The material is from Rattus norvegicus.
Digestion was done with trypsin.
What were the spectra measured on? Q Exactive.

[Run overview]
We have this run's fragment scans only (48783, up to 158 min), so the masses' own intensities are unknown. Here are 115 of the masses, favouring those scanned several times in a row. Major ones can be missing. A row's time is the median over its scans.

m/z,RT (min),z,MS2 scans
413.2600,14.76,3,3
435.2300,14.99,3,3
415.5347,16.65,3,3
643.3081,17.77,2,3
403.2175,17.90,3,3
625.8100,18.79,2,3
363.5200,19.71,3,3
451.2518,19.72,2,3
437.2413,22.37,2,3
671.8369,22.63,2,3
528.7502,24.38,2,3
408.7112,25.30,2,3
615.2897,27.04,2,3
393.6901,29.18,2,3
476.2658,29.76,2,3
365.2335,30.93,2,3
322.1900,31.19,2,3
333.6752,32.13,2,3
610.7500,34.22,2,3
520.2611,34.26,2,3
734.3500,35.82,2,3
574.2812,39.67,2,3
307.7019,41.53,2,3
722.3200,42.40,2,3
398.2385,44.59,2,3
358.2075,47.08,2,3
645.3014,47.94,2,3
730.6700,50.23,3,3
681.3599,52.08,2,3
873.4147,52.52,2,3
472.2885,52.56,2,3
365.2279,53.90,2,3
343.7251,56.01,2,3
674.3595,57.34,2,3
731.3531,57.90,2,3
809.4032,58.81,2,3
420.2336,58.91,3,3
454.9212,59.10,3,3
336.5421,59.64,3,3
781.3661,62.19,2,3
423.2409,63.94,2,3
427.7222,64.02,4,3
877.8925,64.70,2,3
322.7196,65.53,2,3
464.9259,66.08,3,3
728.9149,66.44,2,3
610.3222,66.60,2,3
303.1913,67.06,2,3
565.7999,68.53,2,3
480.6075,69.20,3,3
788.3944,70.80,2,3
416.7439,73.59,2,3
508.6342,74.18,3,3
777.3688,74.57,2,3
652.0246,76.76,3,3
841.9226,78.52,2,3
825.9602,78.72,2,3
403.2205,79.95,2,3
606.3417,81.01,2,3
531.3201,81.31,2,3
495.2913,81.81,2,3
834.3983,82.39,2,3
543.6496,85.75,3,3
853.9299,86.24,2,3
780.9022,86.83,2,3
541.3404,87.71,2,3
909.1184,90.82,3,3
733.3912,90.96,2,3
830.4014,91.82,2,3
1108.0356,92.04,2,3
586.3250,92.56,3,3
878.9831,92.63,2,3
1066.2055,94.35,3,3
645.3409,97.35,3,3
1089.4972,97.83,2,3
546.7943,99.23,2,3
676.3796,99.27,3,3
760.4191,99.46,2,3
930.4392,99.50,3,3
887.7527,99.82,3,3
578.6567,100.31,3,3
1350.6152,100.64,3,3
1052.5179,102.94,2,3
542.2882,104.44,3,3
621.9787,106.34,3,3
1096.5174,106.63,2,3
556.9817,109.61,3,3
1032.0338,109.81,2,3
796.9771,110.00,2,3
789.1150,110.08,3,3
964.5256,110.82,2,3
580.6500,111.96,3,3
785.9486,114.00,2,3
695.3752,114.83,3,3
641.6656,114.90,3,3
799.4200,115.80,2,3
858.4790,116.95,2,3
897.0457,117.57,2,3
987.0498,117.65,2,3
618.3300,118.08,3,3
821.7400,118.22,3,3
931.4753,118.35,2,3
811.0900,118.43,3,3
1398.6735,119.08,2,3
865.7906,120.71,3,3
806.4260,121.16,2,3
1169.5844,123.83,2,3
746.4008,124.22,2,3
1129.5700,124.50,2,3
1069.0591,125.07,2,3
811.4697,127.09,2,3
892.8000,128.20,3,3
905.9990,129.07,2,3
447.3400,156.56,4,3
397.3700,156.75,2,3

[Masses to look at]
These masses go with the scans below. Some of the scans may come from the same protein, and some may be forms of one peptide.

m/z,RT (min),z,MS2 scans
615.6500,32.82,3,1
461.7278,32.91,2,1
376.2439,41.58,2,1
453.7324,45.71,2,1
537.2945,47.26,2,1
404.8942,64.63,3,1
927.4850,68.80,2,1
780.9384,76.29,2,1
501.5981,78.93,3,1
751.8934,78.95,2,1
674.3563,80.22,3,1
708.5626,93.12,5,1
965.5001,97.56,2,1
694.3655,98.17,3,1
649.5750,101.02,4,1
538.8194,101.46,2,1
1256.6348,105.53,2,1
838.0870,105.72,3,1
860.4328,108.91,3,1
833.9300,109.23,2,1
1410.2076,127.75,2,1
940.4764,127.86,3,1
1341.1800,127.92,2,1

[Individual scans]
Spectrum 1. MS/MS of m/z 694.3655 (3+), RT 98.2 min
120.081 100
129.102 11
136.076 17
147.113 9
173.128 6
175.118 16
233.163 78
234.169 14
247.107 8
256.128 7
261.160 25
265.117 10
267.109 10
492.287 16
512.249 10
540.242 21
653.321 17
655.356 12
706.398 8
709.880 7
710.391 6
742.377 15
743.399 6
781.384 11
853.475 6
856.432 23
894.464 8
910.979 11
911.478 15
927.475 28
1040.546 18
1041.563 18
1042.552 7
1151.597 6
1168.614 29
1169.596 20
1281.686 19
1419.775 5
Peptide call: LFSSVEHLQLANSYGLFR, near certain, 99%
Protein: Lipase maturation factor 2 (Lmf2, A1L1J9)
Fragment ions: 120.081 -> immonium F; 233.163 -> a2; 1168.614 -> y10; 927.475 -> y8; 261.160 -> b2; 856.432 -> y7; 1281.686 -> y11; 1040.546 -> y9; 136.076 -> immonium Y; 175.118 -> y1; 492.287 -> y4; 911.478 -> y16++ M+1; 742.377 -> y6; 655.356 -> y5; 910.979 -> y16++; 267.109 -> internal EH; 709.880 -> y12++; 1151.597 -> y10-NH3

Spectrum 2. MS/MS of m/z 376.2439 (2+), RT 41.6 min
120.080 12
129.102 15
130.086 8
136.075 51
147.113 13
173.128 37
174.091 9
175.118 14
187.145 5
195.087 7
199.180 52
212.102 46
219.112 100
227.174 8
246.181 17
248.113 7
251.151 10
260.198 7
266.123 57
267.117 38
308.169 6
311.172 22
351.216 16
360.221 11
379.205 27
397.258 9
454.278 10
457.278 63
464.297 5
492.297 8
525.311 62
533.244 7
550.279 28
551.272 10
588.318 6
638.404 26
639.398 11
Peptide call: LLAGHLK, near certain, 99%
Protein: Adenine phosphoribosyltransferase (Aprt, P36972)
Fragment ions: 525.311 -> y5; 199.180 -> a2; 638.404 -> y6; 129.102 -> y1-H2O; 147.113 -> y1; 454.278 -> y4; 397.258 -> y3; 130.086 -> y1-NH3; 492.297 -> b5; 227.174 -> b2; 260.198 -> y2; 464.297 -> a5

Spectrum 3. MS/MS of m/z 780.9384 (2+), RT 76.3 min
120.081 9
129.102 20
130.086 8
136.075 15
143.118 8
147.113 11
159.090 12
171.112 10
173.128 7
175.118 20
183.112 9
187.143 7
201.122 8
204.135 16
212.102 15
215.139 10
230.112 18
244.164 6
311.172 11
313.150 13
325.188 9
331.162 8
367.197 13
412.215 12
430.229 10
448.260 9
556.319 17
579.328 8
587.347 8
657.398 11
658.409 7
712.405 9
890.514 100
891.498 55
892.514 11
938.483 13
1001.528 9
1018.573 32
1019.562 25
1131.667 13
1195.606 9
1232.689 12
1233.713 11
Peptide call: VTQTLQPTLYQIR, near certain, 99%
Protein: Protein flightless-1 homolog (Flii, Q5RKI5)
Fragment ions: 890.514 -> y7; 1018.573 -> y8; 175.118 -> y1; 230.112 -> internal TQ; 136.075 -> immonium Y; 212.102 -> internal TQ-H2O; 1131.667 -> y9; 313.150 -> internal TQT-H2O; 412.215 -> b4-H2O; 1232.689 -> y10; 311.172 -> b3-H2O; 215.139 -> internal TL; 430.229 -> b4; 1001.528 -> y8-NH3; 183.112 -> b2-H2O; 331.162 -> internal TQT; 201.122 -> b2; 579.328 -> y4; 187.143 -> internal TL-CO; 173.128 -> a2

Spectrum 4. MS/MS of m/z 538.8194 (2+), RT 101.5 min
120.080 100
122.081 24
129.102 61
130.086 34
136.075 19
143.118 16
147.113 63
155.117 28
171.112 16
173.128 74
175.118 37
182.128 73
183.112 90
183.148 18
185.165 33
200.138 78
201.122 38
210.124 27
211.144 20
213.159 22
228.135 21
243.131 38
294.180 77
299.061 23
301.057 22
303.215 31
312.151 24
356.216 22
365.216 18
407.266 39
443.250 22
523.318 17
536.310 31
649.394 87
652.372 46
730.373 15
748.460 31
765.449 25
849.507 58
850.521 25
Peptide call: QVTVLELFK, near certain, 99%
Protein: Solute carrier family 2, facilitated glucose transporter member 3 (Slc2a3, Q07647)
Fragment ions: 120.080 -> immonium F; 183.112 -> internal VT-H2O; 649.394 -> y5; 200.138 -> a2; 294.180 -> y2; 173.128 -> internal VT-CO; 147.113 -> y1; 129.102 -> y1-H2O; 849.507 -> y7; 652.372 -> b6-H2O; 407.266 -> y3; 201.122 -> internal VT; 130.086 -> y1-NH3; 185.165 -> internal VL-CO; 536.310 -> y4; 748.460 -> y6; 210.124 -> b2-H2O; 765.449 -> b7-H2O; 312.151 -> b3-NH3; 356.216 -> internal LEL; 213.159 -> internal VL; 443.250 -> internal TVLE; 228.135 -> b2; 523.318 -> b5-H2O

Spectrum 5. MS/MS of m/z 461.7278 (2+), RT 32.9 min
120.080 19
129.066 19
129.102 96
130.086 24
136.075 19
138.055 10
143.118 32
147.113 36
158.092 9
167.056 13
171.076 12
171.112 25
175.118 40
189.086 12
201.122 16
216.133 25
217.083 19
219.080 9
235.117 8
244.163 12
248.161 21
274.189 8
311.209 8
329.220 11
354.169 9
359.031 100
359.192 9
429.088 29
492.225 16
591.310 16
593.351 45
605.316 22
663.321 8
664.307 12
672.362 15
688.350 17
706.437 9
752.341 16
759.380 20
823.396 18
Peptide call: VAM[+15.9949]IDETK, near certain, 99%
Protein: MICOS complex subunit Mic60 (Immt, Q3KR86)
Fragment ions: 129.102 -> y1-H2O; 147.113 -> y1; 143.118 -> a2; 171.112 -> b2; 130.086 -> y1-NH3; 605.316 -> y5; 248.161 -> y2; 823.396 -> y7; 688.350 -> y6-CH4SO; 752.341 -> y6; 492.225 -> y4; 359.192 -> y3-H2O

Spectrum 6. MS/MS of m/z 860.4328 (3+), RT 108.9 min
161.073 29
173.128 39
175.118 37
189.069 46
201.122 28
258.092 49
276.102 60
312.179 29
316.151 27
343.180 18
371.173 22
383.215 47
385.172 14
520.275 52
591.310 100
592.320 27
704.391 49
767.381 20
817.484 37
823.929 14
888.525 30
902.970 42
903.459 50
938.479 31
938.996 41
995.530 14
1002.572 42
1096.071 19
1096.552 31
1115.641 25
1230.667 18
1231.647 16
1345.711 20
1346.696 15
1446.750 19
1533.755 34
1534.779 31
Peptide call: GMSISDLAGTLSTDDLNALIAHAHR, near certain, 99%
Protein: MICOS complex subunit Mic60 (Immt, Q3KR86)
Fragment ions: 591.310 -> y5; 276.102 -> b3; 520.275 -> y4; 704.391 -> y6; 258.092 -> b3-H2O; 383.215 -> y3; 189.069 -> b2; 902.970 -> y17++; 1002.572 -> y9; 173.128 -> internal SI-CO; 175.118 -> y1; 817.484 -> y7; 1533.755 -> y14; 938.479 -> y18++; 888.525 -> y8; 161.073 -> a2; 312.179 -> y2; 201.122 -> internal SI; 316.151 -> internal ISD; 1115.641 -> y10; 371.173 -> b4-H2O; 1345.711 -> y12; 767.381 -> y14++; 1446.750 -> y13; 1096.071 -> y21++; 1230.667 -> y11; 823.929 -> y15++

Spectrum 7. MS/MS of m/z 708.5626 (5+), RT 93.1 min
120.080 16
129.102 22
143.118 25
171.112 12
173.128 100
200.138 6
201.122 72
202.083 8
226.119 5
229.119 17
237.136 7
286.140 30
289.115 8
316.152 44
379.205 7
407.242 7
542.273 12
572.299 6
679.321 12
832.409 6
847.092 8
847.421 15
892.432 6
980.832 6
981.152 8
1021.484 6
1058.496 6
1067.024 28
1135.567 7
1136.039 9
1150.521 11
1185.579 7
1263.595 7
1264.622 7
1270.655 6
Peptide call: TVDLGLSSNIAVVHPSLGDSANKLEENVHYFGR, very likely, 90%
Protein: Complex I assembly factor ACAD9, mitochondrial (Acad9, B1WC61)
Fragment ions: 173.128 -> a2; 201.122 -> b2; 316.152 -> b3; 286.140 -> internal DLG; 1067.024 -> y19++; 143.118 -> internal LG-CO; 229.119 -> internal DL; 120.080 -> immonium F; 847.421 -> y23+++ M+1; 679.321 -> y5; 542.273 -> y4; 171.112 -> internal LG; 1150.521 -> y9; 289.115 -> internal SSN; 847.092 -> y23+++; 202.083 -> internal SN; 1135.567 -> y20++; 1263.595 -> y10; 379.205 -> y3; 237.136 -> internal VH; 1058.496 -> y19-NH3++; 892.432 -> y7; 980.832 -> y27+++; 1021.484 -> y8; 832.409 -> y14++

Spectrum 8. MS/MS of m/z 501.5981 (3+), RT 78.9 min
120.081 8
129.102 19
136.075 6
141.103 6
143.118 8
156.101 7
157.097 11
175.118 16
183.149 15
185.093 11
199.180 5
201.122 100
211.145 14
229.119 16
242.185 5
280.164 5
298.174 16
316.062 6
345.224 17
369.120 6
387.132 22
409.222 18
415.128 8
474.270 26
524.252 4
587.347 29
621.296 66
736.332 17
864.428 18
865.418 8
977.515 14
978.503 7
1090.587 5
Peptide call: DISPLLKDPDSFR, near certain, 99%
Protein: Adenine phosphoribosyltransferase (Aprt, P36972)
Fragment ions: 201.122 -> a2; 621.296 -> y5; 409.222 -> y3; 864.428 -> y7; 736.332 -> y6; 175.118 -> y1; 229.119 -> b2; 183.149 -> internal PL-CO; 211.145 -> internal PL; 977.515 -> y8; 185.093 -> internal SP; 157.097 -> internal SP-CO; 120.081 -> immonium F; 1090.587 -> y9; 524.252 -> y4

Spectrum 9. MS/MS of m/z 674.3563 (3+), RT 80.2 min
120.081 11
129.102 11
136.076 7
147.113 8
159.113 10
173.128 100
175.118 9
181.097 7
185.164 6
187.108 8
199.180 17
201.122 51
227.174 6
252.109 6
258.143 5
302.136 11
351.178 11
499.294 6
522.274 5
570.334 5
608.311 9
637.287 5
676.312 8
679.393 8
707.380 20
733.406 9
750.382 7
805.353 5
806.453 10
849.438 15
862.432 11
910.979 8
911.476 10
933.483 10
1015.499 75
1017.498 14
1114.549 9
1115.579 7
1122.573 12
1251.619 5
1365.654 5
Peptide call: TVVSGLVNHVPLEQMQNR, very likely, 90%
Protein: Aminoacyl tRNA synthetase complex-interacting multifunctional protein 1 (Aimp1, Q4G079)
Fragment ions: 173.128 -> a2; 1015.499 -> y8; 201.122 -> b2; 351.178 -> internal VNH; 911.476 -> y16++ M+1; 1114.549 -> y9; 175.118 -> y1; 910.979 -> y16++; 676.312 -> y5; 252.109 -> internal NH; 1251.619 -> y10; 805.353 -> y6; 258.143 -> internal SGL; 1365.654 -> y11

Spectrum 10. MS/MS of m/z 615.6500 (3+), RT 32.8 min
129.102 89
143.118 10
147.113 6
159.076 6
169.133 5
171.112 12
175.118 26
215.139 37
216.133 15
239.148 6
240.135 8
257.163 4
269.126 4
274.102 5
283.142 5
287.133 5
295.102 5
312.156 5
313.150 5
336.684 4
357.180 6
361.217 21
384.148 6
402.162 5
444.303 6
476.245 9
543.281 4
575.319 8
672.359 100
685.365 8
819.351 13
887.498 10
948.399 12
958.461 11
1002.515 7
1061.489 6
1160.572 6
Peptide call: KQQSAAASADSKPVDVSR, near certain, 99%
Protein: Aminoacyl tRNA synthetase complex-interacting multifunctional protein 1 (Aimp1, Q4G079)
Fragment ions: 672.359 -> y6; 175.118 -> y1; 361.217 -> y3; 216.133 -> internal SK; 958.461 -> b10; 887.498 -> y8; 476.245 -> y4; 240.135 -> b2-NH3; 575.319 -> y5; 685.365 -> b7; 1002.515 -> y9; 159.076 -> internal SA; 239.148 -> b2-H2O; 1160.572 -> y11; 312.156 -> internal PVD; 287.133 -> internal QSA; 274.102 -> internal SAD; 257.163 -> b2; 543.281 -> b5; 336.684 -> y6++; 269.126 -> internal QSA-H2O

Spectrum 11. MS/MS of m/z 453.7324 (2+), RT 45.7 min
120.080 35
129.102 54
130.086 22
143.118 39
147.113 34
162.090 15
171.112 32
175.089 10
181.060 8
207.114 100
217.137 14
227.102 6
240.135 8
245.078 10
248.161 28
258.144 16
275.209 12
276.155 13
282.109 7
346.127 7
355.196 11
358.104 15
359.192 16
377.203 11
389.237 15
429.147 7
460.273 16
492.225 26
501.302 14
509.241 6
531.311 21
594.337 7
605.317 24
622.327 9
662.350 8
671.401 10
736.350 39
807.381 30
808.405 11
Compared with scan 5, this peptide measures about 15.99 Da lighter. Shared peaks include that scan's b2, y1, y2, y4 and y5. Moved by the same mass: scan 5's y6 to 736.350.
Peptide call: VAMIDETK, near certain, 99%
Protein: MICOS complex subunit Mic60 (Immt, Q3KR86)
Fragment ions: 129.102 -> y1-H2O; 143.118 -> a2; 736.350 -> y6; 147.113 -> y1; 171.112 -> b2; 807.381 -> y7; 248.161 -> y2; 492.225 -> y4; 605.317 -> y5; 130.086 -> y1-NH3; 359.192 -> y3-H2O; 377.203 -> y3
Probable co-eluting peptide: EDMAALEK/2 at m/z 453.71, with 245.078 -> b2; 276.155 -> y2; 389.237 -> y3; 460.273 -> y4; 531.311 -> y5; 662.350 -> y6

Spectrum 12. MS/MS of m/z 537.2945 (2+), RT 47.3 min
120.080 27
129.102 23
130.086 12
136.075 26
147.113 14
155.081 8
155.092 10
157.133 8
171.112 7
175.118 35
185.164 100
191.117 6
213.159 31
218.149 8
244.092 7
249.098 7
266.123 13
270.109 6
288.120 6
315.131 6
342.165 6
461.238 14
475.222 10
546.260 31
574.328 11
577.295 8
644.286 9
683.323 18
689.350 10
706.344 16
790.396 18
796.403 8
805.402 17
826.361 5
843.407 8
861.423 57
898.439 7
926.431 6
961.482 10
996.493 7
Peptide call: VIATDINEAK, near certain, 99%
Protein: Dehydrogenase/reductase SDR family member 6 (Bdh2, D4A1J4)
Fragment ions: 185.164 -> a2; 861.423 -> y8; 213.159 -> b2; 129.102 -> y1-H2O; 790.396 -> y7; 461.238 -> y4; 147.113 -> y1; 130.086 -> y1-NH3; 574.328 -> y5; 689.350 -> y6; 843.407 -> y8-H2O; 218.149 -> y2; 244.092 -> internal NE; 288.120 -> internal ATD; 270.109 -> internal ATD-H2O; 315.131 -> internal NEA
Probable co-eluting peptide: HQAFEAELHANADR/3 at m/z 536.92, with 175.118 -> y1; 266.123 -> b2; 546.260 -> y5; 683.323 -> y6; 796.403 -> y7; 926.431 -> b8; 996.493 -> y9

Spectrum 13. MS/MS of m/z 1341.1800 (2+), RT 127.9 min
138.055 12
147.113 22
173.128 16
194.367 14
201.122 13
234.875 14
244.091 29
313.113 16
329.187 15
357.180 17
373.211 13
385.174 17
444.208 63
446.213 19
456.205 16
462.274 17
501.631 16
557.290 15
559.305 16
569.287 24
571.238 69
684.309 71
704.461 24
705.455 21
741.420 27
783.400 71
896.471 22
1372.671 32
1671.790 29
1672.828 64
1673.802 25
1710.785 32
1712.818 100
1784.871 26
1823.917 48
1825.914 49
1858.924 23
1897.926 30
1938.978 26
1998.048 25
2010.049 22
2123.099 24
Peptide call: DPATEGIVLIGEIGGHAEENAAEFLK isolated at M+1, very likely, 90%
Protein: Succinate--CoA ligase [ADP/GDP-forming] subunit alpha, mitochondrial (Suclg1, P13086)
Fragment ions: 783.400 -> b8; 684.309 -> b7; 571.238 -> b6; 1372.671 -> y13; 1671.790 -> y16; 1784.871 -> y17; 896.471 -> b9; 147.113 -> y1; 357.180 -> a4; 385.174 -> b4; 456.205 -> internal PATEG

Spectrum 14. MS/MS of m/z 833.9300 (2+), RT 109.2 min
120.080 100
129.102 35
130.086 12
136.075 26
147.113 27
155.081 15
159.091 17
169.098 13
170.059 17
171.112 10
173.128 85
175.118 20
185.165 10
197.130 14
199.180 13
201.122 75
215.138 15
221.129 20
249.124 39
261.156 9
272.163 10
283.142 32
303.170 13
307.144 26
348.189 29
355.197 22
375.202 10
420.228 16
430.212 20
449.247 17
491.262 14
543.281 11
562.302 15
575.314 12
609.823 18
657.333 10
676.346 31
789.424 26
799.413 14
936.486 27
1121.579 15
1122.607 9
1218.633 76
Peptide call: SLFTPGQFINAALC[+57.0215]K, near certain, 99%
Protein: Nucleoporin 160 (Nup160, D3ZBL6)
Fragment ions: 120.080 -> immonium F; 173.128 -> a2; 1218.633 -> y11; 201.122 -> b2; 249.124 -> internal FT; 129.102 -> y1-H2O; 283.142 -> internal PGQ; 676.346 -> y6; 348.189 -> b3; 147.113 -> y1; 936.486 -> y8; 307.144 -> y2; 789.424 -> y7; 221.129 -> internal FT-CO; 430.212 -> internal PGQF; 609.823 -> y11++; 449.247 -> b4; 420.228 -> y3; 1121.579 -> y10; 155.081 -> internal PG; 562.302 -> y5; 491.262 -> y4; 130.086 -> y1-NH3; 657.333 -> internal PGQFIN; 375.202 -> internal FIN

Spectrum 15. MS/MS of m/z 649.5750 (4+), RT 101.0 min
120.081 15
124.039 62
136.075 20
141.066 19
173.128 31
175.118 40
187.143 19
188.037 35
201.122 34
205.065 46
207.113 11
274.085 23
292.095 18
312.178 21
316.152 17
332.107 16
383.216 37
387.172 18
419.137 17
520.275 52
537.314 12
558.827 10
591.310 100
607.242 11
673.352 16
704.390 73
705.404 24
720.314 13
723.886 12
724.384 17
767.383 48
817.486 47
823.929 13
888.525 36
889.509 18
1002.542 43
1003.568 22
Against scan 6, the neutral mass is about 15.99 Da heavier. Shared peaks include scan 6's y3, y4, y5, y6, y7, y8, y14++ and y15++. Shifted by that mass: scan 6's b2 to 205.065, b3 to 292.095.
Peptide call: GM[+15.9949]SISDLAGTLSTDDLNALIAHAHR, near certain, 99%
Protein: MICOS complex subunit Mic60 (Immt, Q3KR86)
Fragment ions: 591.310 -> y5; 704.390 -> y6; 520.275 -> y4; 767.383 -> y14++; 817.486 -> y7; 205.065 -> b2; 1002.542 -> y9; 175.118 -> y1; 383.216 -> y3; 888.525 -> y8; 201.122 -> internal SI; 173.128 -> internal SI-CO; 274.085 -> b3-H2O; 312.178 -> y2; 141.066 -> b2-CH4SO; 387.172 -> b4-H2O; 292.095 -> b3; 316.152 -> internal ISD; 724.384 -> y13++ M+1; 332.107 -> internal TDD; 673.352 -> y12++; 823.929 -> y15++; 720.314 -> b7; 723.886 -> y13++; 607.242 -> b6

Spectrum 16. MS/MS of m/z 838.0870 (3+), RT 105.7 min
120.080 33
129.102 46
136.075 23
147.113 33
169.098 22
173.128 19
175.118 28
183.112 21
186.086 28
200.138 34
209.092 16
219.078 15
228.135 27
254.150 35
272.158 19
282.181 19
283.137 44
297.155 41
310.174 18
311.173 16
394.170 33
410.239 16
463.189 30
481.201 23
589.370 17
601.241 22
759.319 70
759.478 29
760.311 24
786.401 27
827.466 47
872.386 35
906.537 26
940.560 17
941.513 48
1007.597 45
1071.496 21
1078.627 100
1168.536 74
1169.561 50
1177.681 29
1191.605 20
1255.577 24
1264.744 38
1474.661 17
Peptide call: ISALQSAGVIVSMSPAQLGTC[+57.0215]MYK, very likely, 90%
Protein: Succinate--CoA ligase [ADP/GDP-forming] subunit alpha, mitochondrial (Suclg1, P13086)
Fragment ions: 1168.536 -> y10; 759.319 -> y6; 827.466 -> b9; 129.102 -> y1-H2O; 297.155 -> internal PAQ; 872.386 -> y7; 254.150 -> b3-H2O; 147.113 -> y1; 228.135 -> internal AGV; 1255.577 -> y11; 136.075 -> immonium Y; 601.241 -> y4; 183.112 -> b2-H2O; 1071.496 -> y9; 272.158 -> b3; 173.128 -> a2; 310.174 -> y2; 940.560 -> b10; 410.239 -> internal PAQL

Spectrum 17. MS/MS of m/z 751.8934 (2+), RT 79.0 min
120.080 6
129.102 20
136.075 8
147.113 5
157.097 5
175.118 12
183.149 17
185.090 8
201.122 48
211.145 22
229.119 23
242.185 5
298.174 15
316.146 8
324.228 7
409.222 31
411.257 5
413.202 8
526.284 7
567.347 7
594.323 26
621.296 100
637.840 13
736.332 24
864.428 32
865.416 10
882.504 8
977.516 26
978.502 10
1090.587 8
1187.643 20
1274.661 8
The same neutral mass as scan 8, in a different charge state and at about the same time. Recurring here: that scan's b2, y1, y3, y5, y6, y7, y8 and y9.
Peptide call: DISPLLKDPDSFR, near certain, 99%
Protein: Adenine phosphoribosyltransferase (Aprt, P36972)
Fragment ions: 621.296 -> y5; 201.122 -> a2; 864.428 -> y7; 409.222 -> y3; 977.516 -> y8; 594.323 -> y10++; 736.332 -> y6; 229.119 -> b2; 211.145 -> internal PL; 1187.643 -> y10; 183.149 -> internal PL-CO; 298.174 -> internal ISP; 637.840 -> y11++; 175.118 -> y1; 882.504 -> b8; 413.202 -> b4; 316.146 -> b3; 185.090 -> internal SP; 1090.587 -> y9; 1274.661 -> y11; 324.228 -> internal PLL; 567.347 -> internal PLLKD; 526.284 -> b5; 120.080 -> immonium F; 157.097 -> internal SP-CO; 411.257 -> internal ISPL; 242.185 -> internal LK

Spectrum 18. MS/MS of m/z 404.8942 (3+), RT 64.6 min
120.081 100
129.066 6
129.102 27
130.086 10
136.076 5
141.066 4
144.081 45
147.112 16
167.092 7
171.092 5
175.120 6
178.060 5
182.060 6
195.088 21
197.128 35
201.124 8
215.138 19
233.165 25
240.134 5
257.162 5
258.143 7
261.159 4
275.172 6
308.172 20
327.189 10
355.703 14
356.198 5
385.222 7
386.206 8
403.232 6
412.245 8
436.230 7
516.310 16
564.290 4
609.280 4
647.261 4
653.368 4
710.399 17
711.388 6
Peptide call: ELFLGHIQQK, near certain, 99%
Protein: Complex I assembly factor ACAD9, mitochondrial (Acad9, B1WC61)
Fragment ions: 120.081 -> immonium F; 129.102 -> y1-H2O; 233.165 -> internal LF-CO; 195.088 -> internal GH; 308.172 -> internal LGH; 215.138 -> a2; 710.399 -> y6; 147.112 -> y1; 516.310 -> y4; 355.703 -> y6++; 130.086 -> y1-NH3; 327.189 -> y5++; 412.245 -> y7++; 386.206 -> y3-NH3; 258.143 -> y2-NH3; 385.222 -> y3-H2O; 167.092 -> internal GH-CO; 436.230 -> internal GHIQ; 275.172 -> y2; 403.232 -> y3; 257.162 -> y2-H2O; 261.159 -> internal LF; 653.368 -> y5

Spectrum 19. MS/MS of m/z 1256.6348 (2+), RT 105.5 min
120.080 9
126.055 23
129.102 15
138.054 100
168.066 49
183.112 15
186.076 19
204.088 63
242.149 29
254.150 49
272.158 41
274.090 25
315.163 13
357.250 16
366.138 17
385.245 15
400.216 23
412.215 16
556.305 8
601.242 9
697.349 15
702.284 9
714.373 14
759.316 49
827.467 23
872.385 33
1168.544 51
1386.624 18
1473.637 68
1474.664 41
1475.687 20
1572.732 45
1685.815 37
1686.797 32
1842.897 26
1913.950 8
The same neutral mass as scan 16, at another charge and at about the same time. Recurring here: that scan's b3, b9, y4, y6, y7 and y10.
Peptide call: ISALQSAGVIVSMSPAQLGTC[+57.0215]MYK, very likely, 90%
Protein: Succinate--CoA ligase [ADP/GDP-forming] subunit alpha, mitochondrial (Suclg1, P13086)
Fragment ions: 1473.637 -> y13; 1168.544 -> y10; 254.150 -> b3-H2O; 759.316 -> y6; 1572.732 -> y14; 272.158 -> b3; 1685.815 -> y15; 872.385 -> y7; 242.149 -> internal LQ; 400.216 -> internal SALQ; 827.467 -> b9; 1386.624 -> y12; 357.250 -> a4; 129.102 -> y1-H2O; 183.112 -> b2-H2O; 385.245 -> b4; 315.163 -> internal SAGV; 702.284 -> y5; 601.242 -> y4

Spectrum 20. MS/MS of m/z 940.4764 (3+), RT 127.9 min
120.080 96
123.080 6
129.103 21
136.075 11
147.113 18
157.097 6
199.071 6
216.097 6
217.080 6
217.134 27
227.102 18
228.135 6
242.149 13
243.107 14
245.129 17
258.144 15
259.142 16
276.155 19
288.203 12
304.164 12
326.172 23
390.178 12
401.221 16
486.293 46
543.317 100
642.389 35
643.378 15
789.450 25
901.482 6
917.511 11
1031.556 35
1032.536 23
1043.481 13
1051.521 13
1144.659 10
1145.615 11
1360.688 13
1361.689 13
Peptide call: GVFPFPEVSQEELSEINQFVGPLEK, near certain, 99%
Protein: Complex I assembly factor ACAD9, mitochondrial (Acad9, B1WC61)
Fragment ions: 543.317 -> y5; 120.080 -> immonium F; 486.293 -> y4; 1031.556 -> y9; 642.389 -> y6; 217.134 -> internal FP-CO; 789.450 -> y7; 326.172 -> internal PEV; 129.103 -> a2; 276.155 -> y2; 227.102 -> internal PE; 147.113 -> y1; 245.129 -> internal FP; 401.221 -> b4; 258.144 -> y2-H2O; 243.107 -> internal NQ; 1361.689 -> y12 M+1; 1360.688 -> y12; 304.164 -> b3; 390.178 -> internal NQF; 917.511 -> y8; 1144.659 -> y10; 228.135 -> internal IN; 157.097 -> b2; 216.097 -> internal SQ

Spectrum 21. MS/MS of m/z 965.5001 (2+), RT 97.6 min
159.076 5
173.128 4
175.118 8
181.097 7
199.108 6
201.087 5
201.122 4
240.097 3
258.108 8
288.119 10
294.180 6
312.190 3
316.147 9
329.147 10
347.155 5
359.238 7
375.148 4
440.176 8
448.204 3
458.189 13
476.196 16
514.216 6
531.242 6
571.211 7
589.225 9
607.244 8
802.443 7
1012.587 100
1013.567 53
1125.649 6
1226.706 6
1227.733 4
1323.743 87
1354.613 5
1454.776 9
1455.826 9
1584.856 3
Peptide call: TSSAEMPTIPLGSAVEAIR, near certain, 99%
Protein: MICOS complex subunit Mic60 (Immt, Q3KR86)
Fragment ions: 1012.587 -> y10; 1323.743 -> y13; 476.196 -> b5; 458.189 -> b5-H2O; 288.119 -> internal SAE; 329.147 -> b4-H2O; 1454.776 -> y14; 589.225 -> b6-H2O; 175.118 -> y1; 607.244 -> b6; 258.108 -> b3-H2O; 181.097 -> internal PT-H2O; 359.238 -> y3; 802.443 -> y8; 294.180 -> internal PTI-H2O; 1125.649 -> y11; 199.108 -> internal PT; 1226.706 -> y12; 159.076 -> internal SA; 347.155 -> b4; 201.087 -> internal AE; 375.148 -> internal SSAE; 312.190 -> internal PTI; 448.204 -> a5

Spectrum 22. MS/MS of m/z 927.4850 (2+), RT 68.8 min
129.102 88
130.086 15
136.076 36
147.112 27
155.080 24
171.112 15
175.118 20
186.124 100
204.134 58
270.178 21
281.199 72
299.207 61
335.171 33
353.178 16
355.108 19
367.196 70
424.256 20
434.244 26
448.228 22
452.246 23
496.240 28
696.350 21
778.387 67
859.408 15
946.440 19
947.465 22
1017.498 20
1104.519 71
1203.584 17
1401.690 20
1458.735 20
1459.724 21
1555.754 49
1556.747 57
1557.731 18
Peptide call: GKLPGPTVSASYSLEYGK, near certain, 99%
Protein: Adenine phosphoribosyltransferase (Aprt, P36972)
Fragment ions: 186.124 -> b2; 129.102 -> y1-H2O; 281.199 -> b3-H2O; 1104.519 -> y10; 367.196 -> y3; 778.387 -> y15++; 299.207 -> b3; 204.134 -> y2; 1556.747 -> y15 M+1; 1555.754 -> y15; 136.076 -> immonium Y; 496.240 -> y4; 147.112 -> y1; 155.080 -> internal PG; 452.246 -> internal PGPTV; 696.350 -> y6; 1401.690 -> y13; 1017.498 -> y9; 1458.735 -> y14; 946.440 -> y8; 1203.584 -> y11; 130.086 -> y1-NH3; 859.408 -> y7

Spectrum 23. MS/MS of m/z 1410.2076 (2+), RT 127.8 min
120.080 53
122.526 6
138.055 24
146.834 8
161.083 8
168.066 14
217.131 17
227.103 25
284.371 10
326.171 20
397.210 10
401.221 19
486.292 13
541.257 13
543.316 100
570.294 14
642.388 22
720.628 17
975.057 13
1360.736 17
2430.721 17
Same neutral mass as scan 20, in a different charge state and at about the same time. Shared peaks include scan 20's b4, y4, y5 and y6.
Peptide call: GVFPFPEVSQEELSEINQFVGPLEK, toss-up, 60%
Protein: Complex I assembly factor ACAD9, mitochondrial (Acad9, B1WC61), if the peptide is right
Fragment ions: 543.316 -> y5; 120.080 -> immonium F; 227.103 -> internal PE; 642.388 -> y6; 326.171 -> internal PEV; 401.221 -> b4; 1360.736 -> y12; 570.294 -> internal PFPEV; 486.292 -> y4; 397.210 -> internal GPLE

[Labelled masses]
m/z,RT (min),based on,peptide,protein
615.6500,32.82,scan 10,KQQSAAASADSKPVDVSR,Aimp1
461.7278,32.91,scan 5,VAM[+15.9949]IDETK,Immt
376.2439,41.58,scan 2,LLAGHLK,Aprt
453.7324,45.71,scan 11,VAMIDETK,Immt
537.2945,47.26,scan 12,VIATDINEAK,Bdh2
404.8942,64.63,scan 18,ELFLGHIQQK,Acad9
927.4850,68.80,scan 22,GKLPGPTVSASYSLEYGK,Aprt
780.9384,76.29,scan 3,VTQTLQPTLYQIR,Flii
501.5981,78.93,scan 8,DISPLLKDPDSFR,Aprt
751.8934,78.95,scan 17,DISPLLKDPDSFR,Aprt
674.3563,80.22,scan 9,TVVSGLVNHVPLEQMQNR,Aimp1
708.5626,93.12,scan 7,TVDLGLSSNIAVVHPSLGDSANKLEENVHYFGR,Acad9
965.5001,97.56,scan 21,TSSAEMPTIPLGSAVEAIR,Immt
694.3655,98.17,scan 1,LFSSVEHLQLANSYGLFR,Lmf2
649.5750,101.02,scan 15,GM[+15.9949]SISDLAGTLSTDDLNALIAHAHR,Immt
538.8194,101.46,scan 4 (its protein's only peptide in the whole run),QVTVLELFK,Slc2a3 (rests on one peptide)
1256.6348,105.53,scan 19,ISALQSAGVIVSMSPAQLGTC[+57.0215]MYK,Suclg1
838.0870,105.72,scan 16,ISALQSAGVIVSMSPAQLGTC[+57.0215]MYK,Suclg1
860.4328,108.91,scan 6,GMSISDLAGTLSTDDLNALIAHAHR,Immt
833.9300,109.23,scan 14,SLFTPGQFINAALC[+57.0215]K,Nup160
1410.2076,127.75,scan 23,GVFPFPEVSQEELSEINQFVGPLEK (uncertain),"Acad9, if the peptide is right"
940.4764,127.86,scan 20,GVFPFPEVSQEELSEINQFVGPLEK,Acad9
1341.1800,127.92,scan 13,DPATEGIVLIGEIGGHAEENAAEFLK isolated at M+1,Suclg1

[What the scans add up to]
- Scans 2, 8, 17 and 22: 3 peptides of Adenine phosphoribosyltransferase (Aprt, P36972). These scans cover residues 28-40, 45-51 and 90-107 of its 180 residues.
- Scans 5, 6, 11, 15 and 21: 3 peptides of MICOS complex subunit Mic60 (Immt, Q3KR86). These scans cover residues 338-362, 534-552 and 597-604 of its 609 residues.
- Scans 7, 18 and 20: 3 peptides of Complex I assembly factor ACAD9, mitochondrial (Acad9, B1WC61). These scans cover residues 46-80 and 482-514 of its 625 residues. Scan 23 may belong here too.
- Scans 9 and 10: 2 peptides of Aminoacyl tRNA synthetase complex-interacting multifunctional protein 1 (Aimp1, Q4G079). These scans cover residues 146-163 and 197-214 of its 321 residues.
- Scans 13, 16 and 19: 2 peptides of Succinate--CoA ligase [ADP/GDP-forming] subunit alpha, mitochondrial (Suclg1, P13086). These scans cover residues 246-271 and 315-338 of its 346 residues.